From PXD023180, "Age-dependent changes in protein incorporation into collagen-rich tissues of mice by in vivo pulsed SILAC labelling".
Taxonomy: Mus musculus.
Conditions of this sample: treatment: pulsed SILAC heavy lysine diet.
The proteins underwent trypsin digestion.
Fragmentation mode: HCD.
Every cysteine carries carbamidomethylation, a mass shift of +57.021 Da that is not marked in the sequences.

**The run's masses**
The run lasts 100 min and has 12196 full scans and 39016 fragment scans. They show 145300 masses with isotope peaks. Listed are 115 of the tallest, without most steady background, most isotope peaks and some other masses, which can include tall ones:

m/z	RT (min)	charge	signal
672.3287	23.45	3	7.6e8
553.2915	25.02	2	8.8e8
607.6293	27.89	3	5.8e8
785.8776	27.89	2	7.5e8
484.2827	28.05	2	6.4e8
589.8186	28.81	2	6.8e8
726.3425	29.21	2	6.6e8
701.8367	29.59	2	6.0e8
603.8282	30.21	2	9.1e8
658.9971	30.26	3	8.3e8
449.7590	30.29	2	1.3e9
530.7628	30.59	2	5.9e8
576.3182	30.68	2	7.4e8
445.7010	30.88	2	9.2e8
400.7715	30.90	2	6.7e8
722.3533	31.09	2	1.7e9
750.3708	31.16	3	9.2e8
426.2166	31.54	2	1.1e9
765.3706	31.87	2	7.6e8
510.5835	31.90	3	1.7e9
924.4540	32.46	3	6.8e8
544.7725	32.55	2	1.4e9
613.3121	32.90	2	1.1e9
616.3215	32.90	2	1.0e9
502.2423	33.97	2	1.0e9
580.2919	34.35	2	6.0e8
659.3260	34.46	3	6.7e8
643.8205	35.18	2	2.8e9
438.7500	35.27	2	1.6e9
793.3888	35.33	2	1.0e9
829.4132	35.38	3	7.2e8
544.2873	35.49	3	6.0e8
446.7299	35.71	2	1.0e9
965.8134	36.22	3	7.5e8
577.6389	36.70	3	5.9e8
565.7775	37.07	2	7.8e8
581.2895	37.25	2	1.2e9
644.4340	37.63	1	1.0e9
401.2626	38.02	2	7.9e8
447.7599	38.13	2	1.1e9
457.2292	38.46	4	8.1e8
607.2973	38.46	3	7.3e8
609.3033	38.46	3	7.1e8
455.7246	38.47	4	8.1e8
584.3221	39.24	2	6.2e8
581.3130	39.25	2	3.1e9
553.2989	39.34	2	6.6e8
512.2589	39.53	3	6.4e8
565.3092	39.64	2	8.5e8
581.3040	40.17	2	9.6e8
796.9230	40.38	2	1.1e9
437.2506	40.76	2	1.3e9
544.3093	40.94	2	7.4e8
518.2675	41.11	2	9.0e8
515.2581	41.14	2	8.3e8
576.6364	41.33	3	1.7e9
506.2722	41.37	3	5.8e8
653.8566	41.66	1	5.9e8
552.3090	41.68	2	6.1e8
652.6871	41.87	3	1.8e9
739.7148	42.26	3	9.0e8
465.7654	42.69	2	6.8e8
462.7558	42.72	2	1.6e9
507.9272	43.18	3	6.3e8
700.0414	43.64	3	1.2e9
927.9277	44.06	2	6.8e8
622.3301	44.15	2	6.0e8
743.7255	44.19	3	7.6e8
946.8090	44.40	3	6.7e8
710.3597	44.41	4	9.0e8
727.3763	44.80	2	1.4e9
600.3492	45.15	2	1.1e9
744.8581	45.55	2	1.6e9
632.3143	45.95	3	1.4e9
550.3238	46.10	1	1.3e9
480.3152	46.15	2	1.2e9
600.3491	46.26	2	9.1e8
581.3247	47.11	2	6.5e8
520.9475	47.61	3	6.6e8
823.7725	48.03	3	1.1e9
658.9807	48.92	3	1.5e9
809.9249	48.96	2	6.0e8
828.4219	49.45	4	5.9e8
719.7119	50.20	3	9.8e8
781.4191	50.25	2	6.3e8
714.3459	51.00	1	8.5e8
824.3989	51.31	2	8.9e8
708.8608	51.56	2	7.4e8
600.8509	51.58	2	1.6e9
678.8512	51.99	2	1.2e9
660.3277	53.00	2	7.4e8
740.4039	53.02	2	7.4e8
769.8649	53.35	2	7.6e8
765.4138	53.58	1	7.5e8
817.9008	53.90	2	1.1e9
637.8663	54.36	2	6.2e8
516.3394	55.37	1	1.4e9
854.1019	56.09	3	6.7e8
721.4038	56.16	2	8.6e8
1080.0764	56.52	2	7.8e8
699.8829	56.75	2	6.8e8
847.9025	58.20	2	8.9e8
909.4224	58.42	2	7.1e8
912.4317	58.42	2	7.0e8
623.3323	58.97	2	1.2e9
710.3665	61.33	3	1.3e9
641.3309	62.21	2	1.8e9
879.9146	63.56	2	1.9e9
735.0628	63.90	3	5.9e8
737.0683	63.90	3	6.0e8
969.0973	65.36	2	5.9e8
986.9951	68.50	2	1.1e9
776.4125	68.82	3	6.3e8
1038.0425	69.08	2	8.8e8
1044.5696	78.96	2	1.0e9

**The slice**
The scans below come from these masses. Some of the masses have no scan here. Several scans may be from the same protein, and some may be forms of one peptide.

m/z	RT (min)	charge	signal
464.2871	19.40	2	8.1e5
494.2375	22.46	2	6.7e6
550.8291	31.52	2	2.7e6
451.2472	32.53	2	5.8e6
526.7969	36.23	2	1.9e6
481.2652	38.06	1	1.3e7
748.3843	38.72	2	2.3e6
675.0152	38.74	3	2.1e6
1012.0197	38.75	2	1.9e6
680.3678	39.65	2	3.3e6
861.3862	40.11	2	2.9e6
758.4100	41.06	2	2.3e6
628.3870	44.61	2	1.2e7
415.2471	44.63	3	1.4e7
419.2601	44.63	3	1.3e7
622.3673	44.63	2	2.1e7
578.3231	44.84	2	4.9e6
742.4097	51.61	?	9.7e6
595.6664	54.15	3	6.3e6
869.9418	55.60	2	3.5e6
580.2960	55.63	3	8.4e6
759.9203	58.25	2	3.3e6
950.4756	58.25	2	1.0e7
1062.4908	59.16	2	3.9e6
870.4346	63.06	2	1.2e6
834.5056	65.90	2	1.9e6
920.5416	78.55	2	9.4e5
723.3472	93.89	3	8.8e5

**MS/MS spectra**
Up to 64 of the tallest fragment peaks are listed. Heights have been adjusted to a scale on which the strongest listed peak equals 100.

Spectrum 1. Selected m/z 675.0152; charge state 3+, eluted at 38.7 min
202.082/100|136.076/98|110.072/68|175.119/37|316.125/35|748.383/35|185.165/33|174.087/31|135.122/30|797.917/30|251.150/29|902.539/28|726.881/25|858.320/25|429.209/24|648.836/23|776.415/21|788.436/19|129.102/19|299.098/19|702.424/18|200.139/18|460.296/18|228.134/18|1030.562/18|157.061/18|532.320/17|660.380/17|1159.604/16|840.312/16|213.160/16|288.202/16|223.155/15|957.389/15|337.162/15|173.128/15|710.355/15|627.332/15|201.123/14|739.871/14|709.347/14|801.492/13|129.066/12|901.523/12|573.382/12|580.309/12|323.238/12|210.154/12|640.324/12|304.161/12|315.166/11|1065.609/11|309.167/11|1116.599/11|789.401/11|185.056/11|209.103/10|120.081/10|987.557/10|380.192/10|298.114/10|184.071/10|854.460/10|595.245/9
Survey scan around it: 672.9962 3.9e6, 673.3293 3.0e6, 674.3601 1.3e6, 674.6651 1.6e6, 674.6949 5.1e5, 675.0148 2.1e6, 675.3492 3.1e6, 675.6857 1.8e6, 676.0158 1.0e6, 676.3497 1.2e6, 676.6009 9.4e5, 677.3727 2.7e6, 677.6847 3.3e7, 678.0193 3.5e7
Likeliest peptide: NSNLVGAAHEELQQSR(cit)IR
P(correct): 90%
Fragment assignments:
  110.07 imm. H
  129.07 GA internal
  174.09 a2
  175.12 y1
  184.07 b2-H2O
  185.06 b2-NH3
  185.17 LV-CO internal
  200.14 NL-CO internal
  202.08 b2
  209.10 AH internal
  213.16 LV internal
  228.13 NL internal
  288.20 y2
  298.11 b3-H2O
  299.10 b3-NH3
  315.17 SNL internal
  316.13 b3
  337.16 GAAH internal
  429.21 b4
  532.32 y4
  580.31 y9^2+
  640.32 y10-NH3^2+
  648.84 y10^2+
  660.38 y5
  739.87 y13-NH3^2+
  748.38 y13^2+
  788.44 y6
  789.40 y14-NH3^2+
  797.92 y14^2+
  854.46 y15^2+
  901.52 y7
  1030.56 y8
  1159.60 y9

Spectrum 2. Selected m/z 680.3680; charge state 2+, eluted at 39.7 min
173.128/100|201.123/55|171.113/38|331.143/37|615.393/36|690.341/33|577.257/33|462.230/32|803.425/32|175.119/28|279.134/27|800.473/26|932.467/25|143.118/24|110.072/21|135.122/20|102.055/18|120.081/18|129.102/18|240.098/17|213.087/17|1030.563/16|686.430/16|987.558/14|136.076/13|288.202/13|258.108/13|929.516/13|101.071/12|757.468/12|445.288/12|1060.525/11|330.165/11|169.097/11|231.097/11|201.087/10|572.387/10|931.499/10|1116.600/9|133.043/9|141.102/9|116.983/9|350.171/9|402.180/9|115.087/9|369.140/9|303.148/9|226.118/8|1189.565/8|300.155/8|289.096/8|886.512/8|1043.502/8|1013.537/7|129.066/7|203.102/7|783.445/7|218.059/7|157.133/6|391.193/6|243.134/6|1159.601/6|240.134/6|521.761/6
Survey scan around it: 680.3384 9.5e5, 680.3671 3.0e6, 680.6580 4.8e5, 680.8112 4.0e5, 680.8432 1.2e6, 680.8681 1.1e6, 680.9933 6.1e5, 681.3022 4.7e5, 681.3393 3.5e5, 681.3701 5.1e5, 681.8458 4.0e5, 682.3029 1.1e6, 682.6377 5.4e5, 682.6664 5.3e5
Likeliest peptide: SLETENAGLR(cit)LR
P(correct): 90%
Fragment assignments:
  102.06 imm. E
  173.13 a2
  175.12 y1
  201.12 b2
  288.20 y2
  330.17 b3
  445.29 y3
  615.39 y5
  686.43 y6
  783.45 y7-NH3
  800.47 y7
  929.52 y8
  1013.54 y9-NH3
  1030.56 y9
  1159.60 y10

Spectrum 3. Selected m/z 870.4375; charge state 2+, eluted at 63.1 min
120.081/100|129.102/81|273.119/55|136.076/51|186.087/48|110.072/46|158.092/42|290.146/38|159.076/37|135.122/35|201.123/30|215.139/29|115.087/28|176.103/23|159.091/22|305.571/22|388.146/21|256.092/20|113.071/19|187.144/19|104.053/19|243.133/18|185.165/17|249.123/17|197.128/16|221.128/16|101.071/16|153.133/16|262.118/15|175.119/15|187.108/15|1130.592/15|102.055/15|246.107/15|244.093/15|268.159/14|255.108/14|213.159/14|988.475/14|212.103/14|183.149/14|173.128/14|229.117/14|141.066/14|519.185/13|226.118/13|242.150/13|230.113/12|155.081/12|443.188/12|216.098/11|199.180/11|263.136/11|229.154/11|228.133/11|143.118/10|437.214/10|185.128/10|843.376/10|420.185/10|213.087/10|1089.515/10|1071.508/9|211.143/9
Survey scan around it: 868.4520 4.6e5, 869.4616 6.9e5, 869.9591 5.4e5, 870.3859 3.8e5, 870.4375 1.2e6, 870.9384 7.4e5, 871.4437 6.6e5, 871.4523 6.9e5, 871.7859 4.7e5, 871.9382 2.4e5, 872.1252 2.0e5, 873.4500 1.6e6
Likeliest peptide: NASDMIDKLTLTFNR(cit)
P(correct): 90%
Fragment assignments:
  104.05 imm. M
  120.08 imm. F
  158.09 a2
  159.08 y1-NH3
  176.10 y1
  186.09 b2
  255.11 b3-H2O
  256.09 b3-NH3
  273.12 b3
  290.15 y2
  388.15 b4
  420.19 y3-NH3
  437.21 y3
  519.19 b5
  988.48 b9
  1071.51 b10-H2O
  1089.52 b10

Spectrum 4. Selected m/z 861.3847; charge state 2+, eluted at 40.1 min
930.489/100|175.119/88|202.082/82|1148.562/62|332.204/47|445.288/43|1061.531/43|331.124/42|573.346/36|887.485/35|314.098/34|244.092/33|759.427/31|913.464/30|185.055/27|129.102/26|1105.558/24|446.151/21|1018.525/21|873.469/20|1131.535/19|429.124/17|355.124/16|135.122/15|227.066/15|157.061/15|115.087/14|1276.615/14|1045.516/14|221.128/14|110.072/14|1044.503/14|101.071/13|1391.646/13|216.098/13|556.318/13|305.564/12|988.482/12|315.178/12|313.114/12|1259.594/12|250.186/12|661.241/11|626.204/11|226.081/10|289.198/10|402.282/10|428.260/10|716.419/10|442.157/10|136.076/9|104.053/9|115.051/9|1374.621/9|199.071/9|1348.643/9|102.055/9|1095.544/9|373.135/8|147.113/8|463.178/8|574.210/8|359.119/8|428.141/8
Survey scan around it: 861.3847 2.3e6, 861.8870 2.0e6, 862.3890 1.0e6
Likeliest peptide: SNEDQSMGNWQIR(cit)R
P(correct): 90%
Fragment assignments:
  101.07 imm. Q
  102.06 imm. E
  104.05 imm. M
  175.12 y1
  185.06 b2-NH3
  202.08 b2
  216.10 QS internal
  226.08 NE-H2O internal
  244.09 NE internal
  313.11 b3-H2O
  314.10 b3-NH3
  315.18 y2-NH3
  331.12 b3
  332.20 y2
  355.12 EDQ-H2O internal
  359.12 NED internal
  373.14 EDQ internal
  428.14 b4-H2O
  428.26 y3-NH3
  429.12 b4-NH3
  445.29 y3
  446.15 b4
  556.32 y4-NH3
  573.35 y4
  574.21 b5
  661.24 b6
  759.43 y5
  873.47 y6
  913.46 y7-NH3
  930.49 y7
  1044.50 y8-NH3
  1061.53 y8
  1131.54 y9-NH3
  1148.56 y9
  1259.59 y10-NH3
  1276.62 y10
  1374.62 y11-NH3
  1391.65 y11

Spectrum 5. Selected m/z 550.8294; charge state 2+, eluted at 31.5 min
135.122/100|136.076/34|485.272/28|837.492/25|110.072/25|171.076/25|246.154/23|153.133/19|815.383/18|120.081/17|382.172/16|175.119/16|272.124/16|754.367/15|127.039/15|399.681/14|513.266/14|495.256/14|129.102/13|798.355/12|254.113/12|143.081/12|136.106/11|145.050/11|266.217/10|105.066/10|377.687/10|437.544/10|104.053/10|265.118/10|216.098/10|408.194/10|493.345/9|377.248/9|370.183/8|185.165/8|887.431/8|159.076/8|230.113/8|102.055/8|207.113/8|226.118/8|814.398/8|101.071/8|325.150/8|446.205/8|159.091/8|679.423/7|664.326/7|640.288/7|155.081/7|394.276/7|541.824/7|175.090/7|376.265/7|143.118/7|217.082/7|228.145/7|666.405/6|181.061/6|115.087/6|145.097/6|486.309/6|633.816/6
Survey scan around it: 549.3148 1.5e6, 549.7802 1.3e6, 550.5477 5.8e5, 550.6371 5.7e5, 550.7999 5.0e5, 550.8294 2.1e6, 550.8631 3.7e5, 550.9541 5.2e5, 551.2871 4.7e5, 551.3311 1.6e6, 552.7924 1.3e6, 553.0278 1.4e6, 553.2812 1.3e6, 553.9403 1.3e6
Likeliest peptide: EK(+6)GTWVQLK(+6)
P(correct): 99%
Fragment assignments:
  101.07 imm. Q
  102.06 a1
  135.12 y1-H2O
  136.11 y1-NH3
  153.13 y1
  159.09 imm. W
  246.15 b2-H2O
  266.22 y2
  376.27 y3-H2O
  377.25 y3-NH3
  394.28 y3
  486.31 y8^2+
  493.35 y4
  541.82 p-H2O^2+
  679.42 y5
  837.49 y7

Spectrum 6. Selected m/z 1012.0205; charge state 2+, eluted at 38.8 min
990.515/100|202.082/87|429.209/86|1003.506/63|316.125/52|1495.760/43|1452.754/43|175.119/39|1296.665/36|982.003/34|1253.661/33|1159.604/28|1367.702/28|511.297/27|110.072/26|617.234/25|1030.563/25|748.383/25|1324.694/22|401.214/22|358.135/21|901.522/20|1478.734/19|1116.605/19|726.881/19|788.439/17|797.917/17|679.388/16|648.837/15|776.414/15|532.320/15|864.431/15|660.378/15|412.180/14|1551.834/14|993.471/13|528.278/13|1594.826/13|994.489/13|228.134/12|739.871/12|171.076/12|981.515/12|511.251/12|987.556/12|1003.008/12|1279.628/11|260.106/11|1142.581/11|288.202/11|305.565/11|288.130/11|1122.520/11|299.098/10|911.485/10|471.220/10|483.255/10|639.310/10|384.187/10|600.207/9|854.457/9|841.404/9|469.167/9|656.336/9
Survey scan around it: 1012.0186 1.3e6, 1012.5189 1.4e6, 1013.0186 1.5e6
The same neutral mass as scan 1, in a different charge state and at about the same time. Shared peaks include scan 1's y6, y7, y8, y9, y10^2+, y13^2+, y14^2+ and y15^2+.
Likeliest peptide: NSNLVGAAHEELQQSR(cit)IR
P(correct): 90%
Fragment assignments:
  110.07 imm. H
  175.12 y1
  202.08 b2
  228.13 NL internal
  288.13 a3
  288.20 y2
  299.10 b3-NH3
  316.13 b3
  401.21 a4
  412.18 b4-NH3
  429.21 b4
  511.25 b5-NH3
  528.28 b5
  532.32 y4
  639.31 b7-NH3
  648.84 y10^2+
  656.34 b7
  660.38 y5
  739.87 y13-NH3^2+
  748.38 y13^2+
  788.44 y6
  797.92 y14^2+
  854.46 y15^2+
  864.43 b9
  901.52 y7
  911.49 y16^2+
  993.47 b10
  1003.01 p-H2O^2+
  1003.51 p-NH3^2+
  1030.56 y8
  1122.52 b11
  1142.58 y9-NH3
  1159.60 y9
  1279.63 y10-NH3
  1296.67 y10
  1367.70 y11
  1478.73 y13-NH3
  1495.76 y13
  1594.83 y14

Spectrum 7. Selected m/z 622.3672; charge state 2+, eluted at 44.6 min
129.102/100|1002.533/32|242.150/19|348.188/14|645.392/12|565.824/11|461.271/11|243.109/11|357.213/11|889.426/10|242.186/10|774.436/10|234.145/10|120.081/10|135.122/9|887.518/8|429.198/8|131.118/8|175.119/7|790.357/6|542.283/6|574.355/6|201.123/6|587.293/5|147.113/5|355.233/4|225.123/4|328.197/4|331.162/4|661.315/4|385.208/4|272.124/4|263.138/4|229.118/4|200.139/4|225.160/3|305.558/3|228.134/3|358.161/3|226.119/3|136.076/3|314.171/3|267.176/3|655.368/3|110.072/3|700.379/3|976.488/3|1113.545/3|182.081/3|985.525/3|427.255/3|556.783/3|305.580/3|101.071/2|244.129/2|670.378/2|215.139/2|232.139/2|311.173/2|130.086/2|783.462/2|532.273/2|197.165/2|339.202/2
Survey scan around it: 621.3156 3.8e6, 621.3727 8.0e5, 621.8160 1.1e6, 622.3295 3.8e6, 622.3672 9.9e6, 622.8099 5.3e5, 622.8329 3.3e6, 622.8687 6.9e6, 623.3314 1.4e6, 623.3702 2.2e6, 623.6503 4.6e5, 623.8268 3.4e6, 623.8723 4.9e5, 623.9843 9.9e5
Likeliest peptide: LKDLEALLNSK
P(correct): 99%
Fragment assignments:
  129.10 y1-H2O
  130.09 y1-NH3
  147.11 y1
  225.16 b2-NH3
  234.15 y2
  242.19 b2
  314.17 LEA internal
  331.16 y3-NH3
  339.20 b3-H2O
  348.19 y3
  357.21 b3
  358.16 DLE internal
  427.26 LEAL internal
  429.20 DLEA internal
  461.27 y4
  565.82 y10^2+
  574.36 y5
  645.39 y6
  670.38 b6
  774.44 y7
  783.46 b7
  887.52 y8
  985.53 y9-NH3
Probably co-isolated: IQLVEEELDR (2+), giving y1 175.12, b2 242.15, b3 355.23, y4 532.27, y5 661.32, y6 790.36, y7 889.43

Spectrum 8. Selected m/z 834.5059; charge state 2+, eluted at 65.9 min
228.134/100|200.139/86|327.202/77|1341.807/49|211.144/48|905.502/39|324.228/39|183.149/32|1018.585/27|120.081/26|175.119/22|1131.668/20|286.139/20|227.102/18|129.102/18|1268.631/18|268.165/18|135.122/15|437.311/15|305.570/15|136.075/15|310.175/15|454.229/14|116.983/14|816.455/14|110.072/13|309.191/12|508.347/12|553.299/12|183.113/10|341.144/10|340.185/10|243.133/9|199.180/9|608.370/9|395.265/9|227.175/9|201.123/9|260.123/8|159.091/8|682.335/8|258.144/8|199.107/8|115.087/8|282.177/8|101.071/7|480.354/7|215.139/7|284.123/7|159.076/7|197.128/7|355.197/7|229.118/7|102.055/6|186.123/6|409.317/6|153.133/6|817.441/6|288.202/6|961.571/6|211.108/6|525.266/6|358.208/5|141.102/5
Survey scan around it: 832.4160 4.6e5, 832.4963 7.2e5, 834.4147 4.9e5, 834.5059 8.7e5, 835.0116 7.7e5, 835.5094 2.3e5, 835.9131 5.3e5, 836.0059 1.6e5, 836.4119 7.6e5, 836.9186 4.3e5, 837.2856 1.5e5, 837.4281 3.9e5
Likeliest peptide: NLVPLLLAPENLVEK(+6)
P(correct): 99%
Fragment assignments:
  102.06 imm. E
  135.12 y1-H2O
  153.13 y1
  183.15 PL-CO internal
  197.13 VP internal
  199.11 PE-CO internal
  199.18 LL-CO internal
  200.14 a2
  201.12 VE-CO internal
  211.11 b2-NH3
  211.14 PL internal
  227.10 PE internal
  227.18 LL internal
  228.13 b2
  229.12 VE internal
  282.18 y2
  309.19 b3-H2O
  310.18 b3-NH3
  324.23 PLL internal
  327.20 b3
  341.14 PEN internal
  395.27 LLAP internal
  437.31 PLLL internal
  454.23 PENL internal
  508.35 PLLLA internal
  553.30 PENLV internal
  608.37 y5
  682.34 PENLVE internal
  816.46 y7-H2O
  817.44 y7-NH3
  905.50 y8
  1018.59 y9
  1131.67 y10
  1341.81 y12

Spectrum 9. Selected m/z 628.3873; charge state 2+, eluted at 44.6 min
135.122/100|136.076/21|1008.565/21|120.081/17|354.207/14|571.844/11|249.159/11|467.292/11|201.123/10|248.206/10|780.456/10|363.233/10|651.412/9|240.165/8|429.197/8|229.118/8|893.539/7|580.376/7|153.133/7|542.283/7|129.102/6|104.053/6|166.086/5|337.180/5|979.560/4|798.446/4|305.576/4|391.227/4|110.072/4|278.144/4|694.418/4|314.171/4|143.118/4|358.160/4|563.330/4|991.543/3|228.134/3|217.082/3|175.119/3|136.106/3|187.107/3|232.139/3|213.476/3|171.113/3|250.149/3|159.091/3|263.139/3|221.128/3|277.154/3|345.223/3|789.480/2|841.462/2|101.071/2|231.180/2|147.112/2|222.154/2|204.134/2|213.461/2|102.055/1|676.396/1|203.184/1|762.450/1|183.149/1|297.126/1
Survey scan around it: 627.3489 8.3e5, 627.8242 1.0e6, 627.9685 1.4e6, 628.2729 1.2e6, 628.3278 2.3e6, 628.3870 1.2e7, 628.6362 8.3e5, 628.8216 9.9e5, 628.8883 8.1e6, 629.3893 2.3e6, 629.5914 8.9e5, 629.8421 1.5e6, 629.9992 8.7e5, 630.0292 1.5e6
Likeliest peptide: LK(+6)DLEALLNSK(+6)
P(correct): 99%
Fragment assignments:
  102.06 imm. E
  135.12 y1-H2O
  136.11 y1-NH3
  153.13 y1
  222.15 y2-H2O
  231.18 b2-NH3
  240.17 y2
  248.21 b2
  314.17 LEA internal
  337.18 y3-NH3
  345.22 b3-H2O
  354.21 y3
  358.16 DLE internal
  363.23 b3
  429.20 DLEA internal
  467.29 y4
  563.33 y10-NH3^2+
  571.84 y10^2+
  580.38 y5
  651.41 y6
  676.40 b6
  762.45 y7-H2O
  780.46 y7
  789.48 b7
  893.54 y8
  991.54 y9-NH3
  1008.57 y9

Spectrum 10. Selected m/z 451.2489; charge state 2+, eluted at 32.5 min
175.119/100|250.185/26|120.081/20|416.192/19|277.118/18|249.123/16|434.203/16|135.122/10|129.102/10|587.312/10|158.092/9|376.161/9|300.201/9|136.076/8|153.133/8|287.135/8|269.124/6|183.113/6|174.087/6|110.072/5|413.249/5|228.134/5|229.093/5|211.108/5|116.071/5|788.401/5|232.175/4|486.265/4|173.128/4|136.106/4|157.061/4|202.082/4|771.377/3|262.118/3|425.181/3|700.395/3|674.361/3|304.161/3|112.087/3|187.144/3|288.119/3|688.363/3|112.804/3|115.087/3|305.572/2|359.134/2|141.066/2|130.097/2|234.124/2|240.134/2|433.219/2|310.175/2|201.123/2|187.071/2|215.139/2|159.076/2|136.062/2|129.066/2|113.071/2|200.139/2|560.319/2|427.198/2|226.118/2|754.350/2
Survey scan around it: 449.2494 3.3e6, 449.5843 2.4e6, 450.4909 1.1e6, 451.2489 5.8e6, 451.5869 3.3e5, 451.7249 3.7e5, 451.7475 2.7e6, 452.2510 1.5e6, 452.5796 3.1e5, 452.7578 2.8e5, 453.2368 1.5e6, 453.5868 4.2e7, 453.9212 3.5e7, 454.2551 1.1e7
Likeliest peptide: NGGLYFPK(+6)
P(correct): 60%
Fragment assignments:
  120.08 imm. F
  135.12 y1-H2O
  136.08 imm. Y
  136.11 y1-NH3
  153.13 y1
  229.09 b3
  232.18 y2-H2O
  250.19 y2
  560.32 y4

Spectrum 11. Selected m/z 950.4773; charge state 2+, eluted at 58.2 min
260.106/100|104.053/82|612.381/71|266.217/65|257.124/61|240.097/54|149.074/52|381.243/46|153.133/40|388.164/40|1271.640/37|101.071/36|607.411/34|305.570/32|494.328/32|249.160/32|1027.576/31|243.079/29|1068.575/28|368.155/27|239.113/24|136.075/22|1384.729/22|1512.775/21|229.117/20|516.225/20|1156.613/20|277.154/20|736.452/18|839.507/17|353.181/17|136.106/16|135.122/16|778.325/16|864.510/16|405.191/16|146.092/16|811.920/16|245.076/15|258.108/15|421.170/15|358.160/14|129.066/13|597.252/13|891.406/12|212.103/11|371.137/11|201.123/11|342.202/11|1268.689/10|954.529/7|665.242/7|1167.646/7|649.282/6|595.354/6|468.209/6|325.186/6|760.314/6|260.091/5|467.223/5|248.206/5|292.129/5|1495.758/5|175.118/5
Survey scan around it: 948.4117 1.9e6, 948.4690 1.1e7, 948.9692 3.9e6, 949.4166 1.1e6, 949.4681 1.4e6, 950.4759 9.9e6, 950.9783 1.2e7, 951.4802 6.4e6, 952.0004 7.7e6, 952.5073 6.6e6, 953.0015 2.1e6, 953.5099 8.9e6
Likeliest peptide: MQQQLDEYQELLDIK(+6)
P(correct): 99%
Fragment assignments:
  101.07 imm. Q
  104.05 imm. M
  135.12 y1-H2O
  136.08 imm. Y
  136.11 y1-NH3
  153.13 y1
  201.12 LD-CO internal
  229.12 LD internal
  240.10 QE-H2O internal
  243.08 b2-NH3
  245.08 DE internal
  248.21 y2-H2O
  257.12 QQ internal
  258.11 QE internal
  260.11 b2
  266.22 y2
  292.13 YQ internal
  342.20 LLD internal
  358.16 LDE internal
  371.14 b3-NH3
  381.24 y3
  388.16 b3
  421.17 EYQ internal
  494.33 y4
  516.23 b4
  607.41 y5
  736.45 y6
  811.92 y13-H2O^2+
  864.51 y7
  1027.58 y8
  1156.61 y9
  1271.64 y10
  1384.73 y11
  1495.76 y12-NH3
  1512.78 y12

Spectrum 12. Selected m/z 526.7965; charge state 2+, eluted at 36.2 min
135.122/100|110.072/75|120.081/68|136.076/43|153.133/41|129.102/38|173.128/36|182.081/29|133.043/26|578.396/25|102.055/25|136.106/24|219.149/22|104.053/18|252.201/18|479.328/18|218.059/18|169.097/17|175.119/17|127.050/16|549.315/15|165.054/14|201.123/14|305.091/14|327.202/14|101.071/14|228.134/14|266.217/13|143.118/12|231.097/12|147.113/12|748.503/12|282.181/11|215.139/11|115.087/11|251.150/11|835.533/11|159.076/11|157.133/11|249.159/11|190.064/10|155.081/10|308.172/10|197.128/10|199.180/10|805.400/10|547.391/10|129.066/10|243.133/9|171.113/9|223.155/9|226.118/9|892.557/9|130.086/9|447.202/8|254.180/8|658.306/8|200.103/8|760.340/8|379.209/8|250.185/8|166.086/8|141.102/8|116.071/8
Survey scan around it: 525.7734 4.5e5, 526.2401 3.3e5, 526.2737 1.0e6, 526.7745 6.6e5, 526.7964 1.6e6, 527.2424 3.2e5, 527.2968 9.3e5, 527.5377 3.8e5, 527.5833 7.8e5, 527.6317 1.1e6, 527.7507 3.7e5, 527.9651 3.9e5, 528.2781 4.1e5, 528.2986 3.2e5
Likeliest peptide: CGSGIVGAVVK(+6)
P(correct): 99%
Fragment assignments:
  133.04 a1
  135.12 y1-H2O
  136.11 y1-NH3
  153.13 y1
  190.06 a2
  218.06 b2
  252.20 y2
  305.09 b3
  479.33 y5
  578.40 y6
  748.50 y8
  835.53 y9
  892.56 y10

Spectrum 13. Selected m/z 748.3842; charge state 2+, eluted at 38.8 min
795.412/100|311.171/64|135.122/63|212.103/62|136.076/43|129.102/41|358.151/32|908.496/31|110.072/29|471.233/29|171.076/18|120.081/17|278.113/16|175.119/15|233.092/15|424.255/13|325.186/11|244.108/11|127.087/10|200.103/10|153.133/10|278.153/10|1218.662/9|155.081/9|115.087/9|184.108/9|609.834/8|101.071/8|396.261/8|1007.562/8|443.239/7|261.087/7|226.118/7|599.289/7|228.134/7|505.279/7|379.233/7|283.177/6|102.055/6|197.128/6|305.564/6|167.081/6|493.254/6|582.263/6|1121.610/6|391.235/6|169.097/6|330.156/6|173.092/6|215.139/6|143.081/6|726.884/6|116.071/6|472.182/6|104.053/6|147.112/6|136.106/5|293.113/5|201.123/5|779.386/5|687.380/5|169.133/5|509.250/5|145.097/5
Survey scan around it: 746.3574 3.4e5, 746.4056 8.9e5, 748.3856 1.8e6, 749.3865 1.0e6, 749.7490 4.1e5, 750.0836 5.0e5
Likeliest peptide: YNPNVLPVQCTGK(+6)
P(correct): 99%
Fragment assignments:
  101.07 imm. Q
  135.12 y1-H2O
  136.08 imm. Y
  136.11 y1-NH3
  153.13 y1
  261.09 b2-NH3
  278.11 b2
  311.17 PNV internal
  325.19 PVQ internal
  424.26 PNVL internal
  471.23 y4
  472.18 b4-NH3
  582.26 y5-NH3
  599.29 y5
  609.83 y11^2+
  795.41 y7
  908.50 y8
  1007.56 y9
  1121.61 y10
  1218.66 y11

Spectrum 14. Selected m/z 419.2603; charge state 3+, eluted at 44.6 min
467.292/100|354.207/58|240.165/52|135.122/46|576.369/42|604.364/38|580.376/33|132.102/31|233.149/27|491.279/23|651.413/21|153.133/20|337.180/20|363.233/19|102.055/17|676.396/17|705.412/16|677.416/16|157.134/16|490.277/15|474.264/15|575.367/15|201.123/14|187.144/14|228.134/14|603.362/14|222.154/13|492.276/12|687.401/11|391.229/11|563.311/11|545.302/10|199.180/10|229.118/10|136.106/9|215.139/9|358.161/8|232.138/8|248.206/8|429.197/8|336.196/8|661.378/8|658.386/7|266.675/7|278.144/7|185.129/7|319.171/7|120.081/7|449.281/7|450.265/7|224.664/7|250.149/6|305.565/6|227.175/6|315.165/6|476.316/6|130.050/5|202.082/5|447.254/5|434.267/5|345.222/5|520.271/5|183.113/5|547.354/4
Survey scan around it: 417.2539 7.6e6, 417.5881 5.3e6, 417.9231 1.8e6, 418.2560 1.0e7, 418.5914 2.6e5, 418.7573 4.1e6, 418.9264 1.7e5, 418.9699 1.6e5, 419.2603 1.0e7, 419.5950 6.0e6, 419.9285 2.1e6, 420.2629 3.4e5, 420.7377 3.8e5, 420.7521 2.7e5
Same neutral mass as scan 9, at another charge and at about the same time. Shared peaks include scan 9's b3, b6, y1, y2, y3, y4, y5 and y6.
Likeliest peptide: LK(+6)DLEALLNSK(+6)
P(correct): 99%
Fragment assignments:
  102.06 imm. E
  135.12 y1-H2O
  136.11 y1-NH3
  153.13 y1
  157.13 AL-CO internal
  185.13 AL internal
  199.18 LL-CO internal
  201.12 DL-CO internal
  202.08 NS internal
  222.15 y2-H2O
  227.18 LL internal
  228.13 LN internal
  229.12 DL internal
  240.17 y2
  248.21 b2
  250.15 K(+6)D internal
  315.17 LNS internal
  336.20 y3-H2O
  337.18 y3-NH3
  345.22 b3-H2O
  354.21 y3
  358.16 DLE internal
  363.23 b3
  429.20 DLEA internal
  449.28 y4-H2O
  450.27 y4-NH3
  467.29 y4
  476.32 b4
  492.28 K(+6)DLE internal
  580.38 y5
  651.41 y6
  658.39 b6-H2O
  676.40 b6

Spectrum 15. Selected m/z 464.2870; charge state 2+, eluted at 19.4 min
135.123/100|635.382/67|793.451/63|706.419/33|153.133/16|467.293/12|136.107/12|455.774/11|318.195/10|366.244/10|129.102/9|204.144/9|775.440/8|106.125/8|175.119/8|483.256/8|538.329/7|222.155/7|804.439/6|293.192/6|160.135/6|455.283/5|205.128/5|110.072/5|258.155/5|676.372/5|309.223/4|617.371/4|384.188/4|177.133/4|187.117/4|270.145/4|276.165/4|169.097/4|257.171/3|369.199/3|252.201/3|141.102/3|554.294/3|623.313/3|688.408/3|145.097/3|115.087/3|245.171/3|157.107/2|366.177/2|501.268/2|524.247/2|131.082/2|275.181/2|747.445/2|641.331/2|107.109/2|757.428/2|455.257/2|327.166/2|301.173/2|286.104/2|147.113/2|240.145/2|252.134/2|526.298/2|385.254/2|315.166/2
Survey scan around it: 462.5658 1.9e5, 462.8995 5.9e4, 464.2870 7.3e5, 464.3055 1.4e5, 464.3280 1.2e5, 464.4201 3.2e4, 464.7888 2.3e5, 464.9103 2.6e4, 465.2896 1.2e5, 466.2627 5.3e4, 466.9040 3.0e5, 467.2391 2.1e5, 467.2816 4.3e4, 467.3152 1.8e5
Likeliest peptide: K(+6)SAPATGGVK(+6)
P(correct): 99%
Fragment assignments:
  135.12 y1-H2O
  136.11 y1-NH3
  141.10 AP-CO internal
  153.13 y1
  169.10 AP internal
  204.14 b2-H2O
  205.13 b2-NH3
  222.16 b2
  252.13 PAT-H2O internal
  252.20 y2
  270.15 PAT internal
  275.18 b3-H2O
  276.17 b3-NH3
  293.19 b3
  301.17 b7-H2O^2+
  309.22 y3
  315.17 TGGV internal
  318.20 y7^2+
  327.17 SAPA internal
  366.24 y4
  384.19 PATGG internal
  455.28 p-H2O^2+
  455.77 p-NH3^2+
  467.29 y5
  483.26 PATGGV internal
  538.33 y6
  617.37 y7-H2O
  635.38 y7
  676.37 b8
  688.41 y8-H2O
  706.42 y8
  747.45 a9
  757.43 b9-H2O
  775.44 b9
  793.45 y9

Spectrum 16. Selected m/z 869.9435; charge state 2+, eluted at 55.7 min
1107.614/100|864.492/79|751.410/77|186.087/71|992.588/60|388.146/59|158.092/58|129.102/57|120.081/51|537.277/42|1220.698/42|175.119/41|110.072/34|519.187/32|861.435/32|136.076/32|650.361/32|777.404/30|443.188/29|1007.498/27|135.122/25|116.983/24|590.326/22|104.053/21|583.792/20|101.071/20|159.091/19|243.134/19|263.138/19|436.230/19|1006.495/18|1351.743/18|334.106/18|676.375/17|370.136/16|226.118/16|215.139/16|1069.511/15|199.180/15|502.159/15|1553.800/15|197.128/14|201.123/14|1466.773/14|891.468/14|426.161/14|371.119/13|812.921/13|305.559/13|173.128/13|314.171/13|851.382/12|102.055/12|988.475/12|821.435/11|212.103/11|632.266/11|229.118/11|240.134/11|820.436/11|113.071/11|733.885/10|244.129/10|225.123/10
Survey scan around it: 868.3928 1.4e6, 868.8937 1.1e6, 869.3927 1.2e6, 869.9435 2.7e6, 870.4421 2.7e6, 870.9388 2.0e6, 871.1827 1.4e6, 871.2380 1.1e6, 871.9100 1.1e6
Relative to scan 3, this peptide measures about 0.99 Da lighter. Shared peaks include that scan's b2, b4, b5 and b9. Shifted by that mass: scan 3's y1 to 175.12, y3 to 436.23.
Likeliest peptide: NASDMIDKLTLTFNR
P(correct): 99%
Fragment assignments:
  104.05 imm. M
  120.08 imm. F
  158.09 a2
  175.12 y1
  186.09 b2
  197.13 LT-H2O internal
  201.12 ID-CO internal
  215.14 LT internal
  229.12 ID internal
  244.13 DK internal
  334.11 SDM internal
  370.14 b4-H2O
  371.12 b4-NH3
  388.15 b4
  436.23 y3
  502.16 b5-NH3
  519.19 b5
  537.28 y4
  632.27 b6
  650.36 y5
  676.38 y11^2+
  733.89 y12^2+
  751.41 y6
  777.40 y13^2+
  812.92 y14^2+
  861.44 p-NH3^2+
  864.49 y7
  988.48 b9
  992.59 y8
  1107.61 y9
  1220.70 y10
  1351.74 y11
  1466.77 y12
  1553.80 y13

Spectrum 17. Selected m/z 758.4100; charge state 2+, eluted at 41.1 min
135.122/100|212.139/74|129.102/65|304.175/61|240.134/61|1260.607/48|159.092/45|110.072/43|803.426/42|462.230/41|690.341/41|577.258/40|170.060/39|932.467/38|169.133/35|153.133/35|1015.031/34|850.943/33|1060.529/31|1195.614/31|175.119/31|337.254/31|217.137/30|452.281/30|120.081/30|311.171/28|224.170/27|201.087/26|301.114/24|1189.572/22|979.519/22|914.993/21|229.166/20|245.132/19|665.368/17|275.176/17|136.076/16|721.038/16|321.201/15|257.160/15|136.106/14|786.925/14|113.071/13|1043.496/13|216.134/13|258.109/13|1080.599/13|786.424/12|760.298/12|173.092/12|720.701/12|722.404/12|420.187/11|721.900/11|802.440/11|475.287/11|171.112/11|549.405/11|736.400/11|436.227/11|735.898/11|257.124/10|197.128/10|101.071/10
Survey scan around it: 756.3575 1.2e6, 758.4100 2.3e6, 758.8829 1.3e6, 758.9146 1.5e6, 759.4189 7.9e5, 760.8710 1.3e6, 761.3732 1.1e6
Likeliest peptide: WK(+6)DTDEADLVLAK(+6)
P(correct): 99%
Fragment assignments:
  135.12 y1-H2O
  136.11 y1-NH3
  153.13 y1
  159.09 imm. W
  224.17 y2
  304.18 b2-NH3
  321.20 b2
  337.25 y3
  436.23 b3
  549.41 y5
  665.37 y12^2+
  1195.61 y11

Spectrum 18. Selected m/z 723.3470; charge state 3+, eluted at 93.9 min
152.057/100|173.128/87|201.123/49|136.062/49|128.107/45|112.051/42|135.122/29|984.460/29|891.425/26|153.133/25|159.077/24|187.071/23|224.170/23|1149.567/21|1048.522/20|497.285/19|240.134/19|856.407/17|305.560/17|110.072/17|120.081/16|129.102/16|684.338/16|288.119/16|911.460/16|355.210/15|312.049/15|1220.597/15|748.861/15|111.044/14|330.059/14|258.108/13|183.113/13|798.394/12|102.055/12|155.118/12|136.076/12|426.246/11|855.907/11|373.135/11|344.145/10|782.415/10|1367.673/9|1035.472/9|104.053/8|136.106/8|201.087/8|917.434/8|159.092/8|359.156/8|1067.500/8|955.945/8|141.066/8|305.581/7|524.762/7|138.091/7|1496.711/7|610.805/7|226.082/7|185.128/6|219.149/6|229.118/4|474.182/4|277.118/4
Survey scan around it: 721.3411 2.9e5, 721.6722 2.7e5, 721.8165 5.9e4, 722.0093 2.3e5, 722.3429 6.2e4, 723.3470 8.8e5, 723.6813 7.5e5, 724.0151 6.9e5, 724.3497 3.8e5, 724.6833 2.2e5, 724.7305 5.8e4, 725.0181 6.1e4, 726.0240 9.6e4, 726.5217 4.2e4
Likeliest peptide: VTGEADVEFATHEDAVAAMAK(+6)
P(correct): 99%
Fragment assignments:
  102.06 imm. E
  104.05 imm. M
  110.07 imm. H
  120.08 imm. F
  135.12 y1-H2O
  136.11 y1-NH3
  141.07 TG-H2O internal
  153.13 y1
  159.08 TG internal
  173.13 a2
  183.11 b2-H2O
  187.07 GE internal
  201.09 EA internal
  201.12 b2
  224.17 y2
  229.12 VE internal
  240.13 b3-H2O
  258.11 GEA internal
  277.12 EF internal
  288.12 TGE internal
  344.15 DVE internal
  355.21 y3
  359.16 TGEA internal
  373.14 GEAD internal
  426.25 y4
  497.29 y5
  524.76 y10^2+
  610.81 y12^2+
  684.34 y13^2+
  748.86 y14^2+
  782.42 y8
  798.39 y15^2+
  855.91 y16^2+
  856.41 y16^2+ isotope
  891.43 y17^2+
  911.46 y9
  955.95 y18^2+
  984.46 y19^2+
  1048.52 y10
  1149.57 y11
  1220.60 y12
  1367.67 y13
  1496.71 y14

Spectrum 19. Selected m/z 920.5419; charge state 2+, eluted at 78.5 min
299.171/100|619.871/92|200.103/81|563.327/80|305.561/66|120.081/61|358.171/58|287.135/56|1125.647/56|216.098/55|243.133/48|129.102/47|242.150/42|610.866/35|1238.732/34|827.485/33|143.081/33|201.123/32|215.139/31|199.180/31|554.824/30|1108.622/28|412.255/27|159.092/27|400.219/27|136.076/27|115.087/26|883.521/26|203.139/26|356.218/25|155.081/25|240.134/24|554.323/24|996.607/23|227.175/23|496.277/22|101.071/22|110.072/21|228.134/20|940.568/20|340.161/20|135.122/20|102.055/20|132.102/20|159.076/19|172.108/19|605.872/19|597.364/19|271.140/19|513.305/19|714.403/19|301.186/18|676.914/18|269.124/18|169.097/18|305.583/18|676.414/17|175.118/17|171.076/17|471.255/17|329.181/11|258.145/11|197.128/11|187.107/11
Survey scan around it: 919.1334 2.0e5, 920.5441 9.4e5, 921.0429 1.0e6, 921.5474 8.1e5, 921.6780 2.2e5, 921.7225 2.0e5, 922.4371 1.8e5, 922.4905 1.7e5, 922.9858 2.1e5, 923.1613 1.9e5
Likeliest peptide: QAVITKELIEIISGAAAL
P(correct): 98%
Fragment assignments:
  101.07 a1
  102.06 imm. E
  115.09 AA-CO internal
  132.10 y1
  143.08 AA internal
  172.11 a2
  197.13 IT-H2O internal
  199.18 LI-CO internal
  200.10 b2
  201.12 IS internal
  203.14 y2
  215.14 IT internal
  216.10 SGA internal
  227.18 LI internal
  240.13 KE-H2O internal
  243.13 EL internal
  258.15 KE internal
  271.14 GAAA internal
  287.14 SGAA internal
  299.17 b3
  329.18 ISGA internal
  356.22 ELI internal
  412.26 b4
  471.26 y6-H2O
  496.28 b5-NH3
  513.31 b5
  554.32 b10-H2O^2+
  554.82 b10-H2O^2+ isotope
  563.33 b10^2+
  610.87 b11-H2O^2+
  619.87 b11^2+
  676.41 b12^2+
  676.91 b12^2+ isotope
  883.52 b8
  996.61 b9
  1108.62 b10-NH3
  1125.65 b10
  1238.73 b11

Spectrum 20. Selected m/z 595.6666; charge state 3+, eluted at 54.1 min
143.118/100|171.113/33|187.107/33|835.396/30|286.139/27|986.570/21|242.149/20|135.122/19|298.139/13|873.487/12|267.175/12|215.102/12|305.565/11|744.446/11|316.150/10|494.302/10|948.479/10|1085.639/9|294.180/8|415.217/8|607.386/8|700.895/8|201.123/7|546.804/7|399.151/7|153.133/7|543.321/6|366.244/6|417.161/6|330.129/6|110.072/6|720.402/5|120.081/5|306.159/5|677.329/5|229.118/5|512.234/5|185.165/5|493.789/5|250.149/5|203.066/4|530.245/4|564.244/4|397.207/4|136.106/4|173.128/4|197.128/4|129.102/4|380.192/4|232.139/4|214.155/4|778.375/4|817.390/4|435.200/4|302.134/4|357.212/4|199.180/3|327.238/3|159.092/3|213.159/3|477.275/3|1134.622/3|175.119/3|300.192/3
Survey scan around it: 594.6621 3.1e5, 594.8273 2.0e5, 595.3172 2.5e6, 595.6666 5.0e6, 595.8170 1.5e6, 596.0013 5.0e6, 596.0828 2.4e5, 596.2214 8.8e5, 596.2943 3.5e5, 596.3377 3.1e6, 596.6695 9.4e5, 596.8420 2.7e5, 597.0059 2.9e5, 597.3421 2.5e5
Likeliest peptide: GLDVDSLVIEHIQVNK(+6)
P(correct): 99%
Fragment assignments:
  110.07 imm. H
  135.12 y1-H2O
  136.11 y1-NH3
  143.12 a2
  153.13 y1
  171.11 b2
  173.13 SL-CO internal
  185.17 LV-CO internal
  187.11 DV-CO internal
  201.12 SL internal
  203.07 DS internal
  213.16 LV internal
  214.16 IQ-CO internal
  215.10 DV internal
  229.12 LD internal
  242.15 IQ internal
  250.15 y2-NH3
  267.18 y2
  286.14 b3
  298.14 DSL-H2O internal
  300.19 SLV internal
  302.13 VDS internal
  316.15 DSL internal
  330.13 DVD internal
  366.24 y3
  380.19 IEH internal
  415.22 VDSL internal
  417.16 DVDS internal
  477.28 y4-NH3
  493.79 y8^2+
  494.30 y4
  543.32 y9^2+
  607.39 y5
  700.90 y12^2+
  744.45 y6
  873.49 y7
  986.57 y8
  1085.64 y9

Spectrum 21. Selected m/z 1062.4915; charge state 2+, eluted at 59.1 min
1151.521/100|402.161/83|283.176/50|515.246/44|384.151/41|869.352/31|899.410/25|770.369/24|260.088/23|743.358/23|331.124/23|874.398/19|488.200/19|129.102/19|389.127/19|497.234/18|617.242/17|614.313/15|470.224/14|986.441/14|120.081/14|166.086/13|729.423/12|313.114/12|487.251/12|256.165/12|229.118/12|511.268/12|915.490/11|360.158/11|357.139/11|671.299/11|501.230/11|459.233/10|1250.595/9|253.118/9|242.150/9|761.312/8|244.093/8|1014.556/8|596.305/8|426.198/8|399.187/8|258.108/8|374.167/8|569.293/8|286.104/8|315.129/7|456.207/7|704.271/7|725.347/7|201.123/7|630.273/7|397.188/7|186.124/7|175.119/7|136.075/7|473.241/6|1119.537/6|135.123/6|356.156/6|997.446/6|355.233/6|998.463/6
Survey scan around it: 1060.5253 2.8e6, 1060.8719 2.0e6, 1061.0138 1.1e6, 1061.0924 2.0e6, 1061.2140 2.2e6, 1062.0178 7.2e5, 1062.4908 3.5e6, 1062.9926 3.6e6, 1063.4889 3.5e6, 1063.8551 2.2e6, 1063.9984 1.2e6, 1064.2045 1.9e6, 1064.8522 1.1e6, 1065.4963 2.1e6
Likeliest peptide: SGDAAIVEMVPGKPMCVESF
P(correct): 99%
Fragment assignments:
  120.08 imm. F
  166.09 y1
  186.12 GK internal
  201.12 VE-CO internal
  229.12 VE internal
  244.09 GDA internal
  253.12 y2
  256.17 AAI internal
  258.11 DAA internal
  260.09 b3
  283.18 PGK internal
  313.11 b4-H2O
  315.13 GDAA internal
  331.12 b4
  355.23 AAIV internal
  360.16 VEM internal
  374.17 a5
  384.15 b5-H2O
  402.16 b5
  473.24 IVEM internal
  487.25 a6
  488.20 PMCV internal
  497.23 b6-H2O
  511.27 PGKPM internal
  515.25 b6
  596.31 b7-H2O
  614.31 b7
  617.24 PMCVE internal
  671.30 PGKPMC internal
  704.27 PMCVES internal
  725.35 b8-H2O
  743.36 b8
  869.35 y7
  874.40 b9
  997.45 y8
  1151.52 y10
  1250.60 y11

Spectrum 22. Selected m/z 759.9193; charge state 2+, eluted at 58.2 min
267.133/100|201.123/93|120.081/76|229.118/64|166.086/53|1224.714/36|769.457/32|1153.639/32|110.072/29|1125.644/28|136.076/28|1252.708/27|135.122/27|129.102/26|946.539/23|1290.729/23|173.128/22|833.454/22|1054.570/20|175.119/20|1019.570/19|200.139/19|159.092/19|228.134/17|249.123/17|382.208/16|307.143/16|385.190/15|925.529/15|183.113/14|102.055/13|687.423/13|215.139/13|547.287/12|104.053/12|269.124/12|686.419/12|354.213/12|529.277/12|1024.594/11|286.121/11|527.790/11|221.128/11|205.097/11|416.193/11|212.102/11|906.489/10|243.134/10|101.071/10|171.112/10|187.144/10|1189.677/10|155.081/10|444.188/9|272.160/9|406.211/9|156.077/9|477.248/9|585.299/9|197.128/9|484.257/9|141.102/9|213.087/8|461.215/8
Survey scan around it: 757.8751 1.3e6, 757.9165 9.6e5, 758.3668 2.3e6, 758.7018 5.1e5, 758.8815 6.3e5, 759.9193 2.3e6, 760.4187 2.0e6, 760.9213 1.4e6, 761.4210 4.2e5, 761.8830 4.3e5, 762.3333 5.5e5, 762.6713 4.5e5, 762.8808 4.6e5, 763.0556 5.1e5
Likeliest peptide: VETGILRPGMVVTF
P(correct): 99%
Fragment assignments:
  102.06 imm. E
  104.05 imm. M
  120.08 imm. F
  155.08 PG internal
  166.09 y1
  171.11 GI internal
  201.12 a2
  229.12 b2
  249.12 y2-H2O
  267.13 y2
  272.16 TGI internal
  286.12 PGM internal
  385.19 PGMV internal
  484.26 PGMVV internal
  527.79 b10^2+
  769.46 b7
  906.49 y8
  1019.57 y9
  1054.57 b10
  1125.64 a11
  1153.64 b11
  1189.68 y11
  1224.71 a12
  1252.71 b12
  1290.73 y12

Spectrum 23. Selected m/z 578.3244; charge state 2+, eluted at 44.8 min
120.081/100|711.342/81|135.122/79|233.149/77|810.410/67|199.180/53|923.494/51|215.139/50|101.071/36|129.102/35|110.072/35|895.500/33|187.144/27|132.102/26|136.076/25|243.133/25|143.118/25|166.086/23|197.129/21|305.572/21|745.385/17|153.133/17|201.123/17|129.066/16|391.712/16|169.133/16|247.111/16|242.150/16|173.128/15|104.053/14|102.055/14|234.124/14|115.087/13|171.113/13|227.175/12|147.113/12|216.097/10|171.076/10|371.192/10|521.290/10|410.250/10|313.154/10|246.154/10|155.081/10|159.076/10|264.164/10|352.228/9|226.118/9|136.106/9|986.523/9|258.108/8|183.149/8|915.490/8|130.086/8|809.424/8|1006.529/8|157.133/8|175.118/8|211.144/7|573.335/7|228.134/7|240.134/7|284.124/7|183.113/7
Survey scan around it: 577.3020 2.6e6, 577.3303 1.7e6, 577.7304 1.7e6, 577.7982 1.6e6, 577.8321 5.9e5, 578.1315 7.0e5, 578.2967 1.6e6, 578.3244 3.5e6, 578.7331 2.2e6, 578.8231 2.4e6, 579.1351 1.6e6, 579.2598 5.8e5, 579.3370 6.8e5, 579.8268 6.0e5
Likeliest peptide: GPVREGDVLTL
P(correct): 99%
Fragment assignments:
  102.06 imm. E
  132.10 y1
  155.08 b2
  215.14 y2-H2O
  233.15 y2
  410.25 b4
  711.34 b7
  810.41 b8
  895.50 a9
  923.49 b9
  1006.53 b10-H2O

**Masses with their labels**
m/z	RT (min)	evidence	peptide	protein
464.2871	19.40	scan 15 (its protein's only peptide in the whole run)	K(+6)SAPATGGVK(+6)	H3c1 (or a close relative) (rests on one peptide)
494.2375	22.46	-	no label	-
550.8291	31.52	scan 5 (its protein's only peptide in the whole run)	EK(+6)GTWVQLK(+6)	Rpl21 (rests on one peptide)
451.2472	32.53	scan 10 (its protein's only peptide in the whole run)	NGGLYFPK(+6) (uncertain)	Gatm, if the peptide is right (rests on one peptide)
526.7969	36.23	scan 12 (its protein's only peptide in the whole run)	CGSGIVGAVVK(+6)	Pdlim3 (rests on one peptide)
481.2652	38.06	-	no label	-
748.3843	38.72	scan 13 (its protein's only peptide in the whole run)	YNPNVLPVQCTGK(+6)	Atp1b1 (rests on one peptide)
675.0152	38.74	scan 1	NSNLVGAAHEELQQSR(cit)IR	Lmna
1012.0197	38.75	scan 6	NSNLVGAAHEELQQSR(cit)IR	Lmna
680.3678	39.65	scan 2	SLETENAGLR(cit)LR	Lmna
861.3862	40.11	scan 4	SNEDQSMGNWQIR(cit)R	Lmna
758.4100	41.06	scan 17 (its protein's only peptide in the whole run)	WK(+6)DTDEADLVLAK(+6)	Cbx5 (rests on one peptide)
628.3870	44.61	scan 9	LK(+6)DLEALLNSK(+6)	Lmna
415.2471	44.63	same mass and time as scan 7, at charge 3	LKDLEALLNSK	Lmna
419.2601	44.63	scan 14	LK(+6)DLEALLNSK(+6)	Lmna
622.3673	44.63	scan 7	LKDLEALLNSK	Lmna
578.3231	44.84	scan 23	GPVREGDVLTL	Rps28
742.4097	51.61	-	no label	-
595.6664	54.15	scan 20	GLDVDSLVIEHIQVNK(+6)	Rpl17
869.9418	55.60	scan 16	NASDMIDKLTLTFNR	Atp5f1c
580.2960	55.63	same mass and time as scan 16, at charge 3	NASDMIDKLTLTFNR	Atp5f1c
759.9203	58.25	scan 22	VETGILRPGMVVTF	Eef1a2
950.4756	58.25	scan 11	MQQQLDEYQELLDIK(+6)	Lmna
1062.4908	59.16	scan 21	SGDAAIVEMVPGKPMCVESF	Eef1a2
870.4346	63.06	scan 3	NASDMIDKLTLTFNR(cit)	Atp5f1c
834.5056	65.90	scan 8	NLVPLLLAPENLVEK(+6)	Atl2
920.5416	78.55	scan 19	QAVITKELIEIISGAAAL	Atp5f1c
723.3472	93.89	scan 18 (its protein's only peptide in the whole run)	VTGEADVEFATHEDAVAAMAK(+6)	Hnrnph2 (rests on one peptide)

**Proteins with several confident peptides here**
- Scans 1, 2, 4, 6, 7, 9, 11 and 14: 5 peptides of Prelamin-A/C (Lmna, P48678). These scans cover residues 51-62, 134-144, 281-298, 352-366 and 458-471 of its 665 residues.
- Scans 3, 16 and 19: 2 peptides of ATP synthase F(1) complex subunit gamma, mitochondrial (Atp5f1c, Q91VR2). These scans cover residues 263-277 and 280-297 of its 298 residues.
- Scans 21 and 22: 2 peptides of Elongation factor 1-alpha 2 (Eef1a2, P62631). These scans cover residues 267-280 and 396-415 of its 463 residues.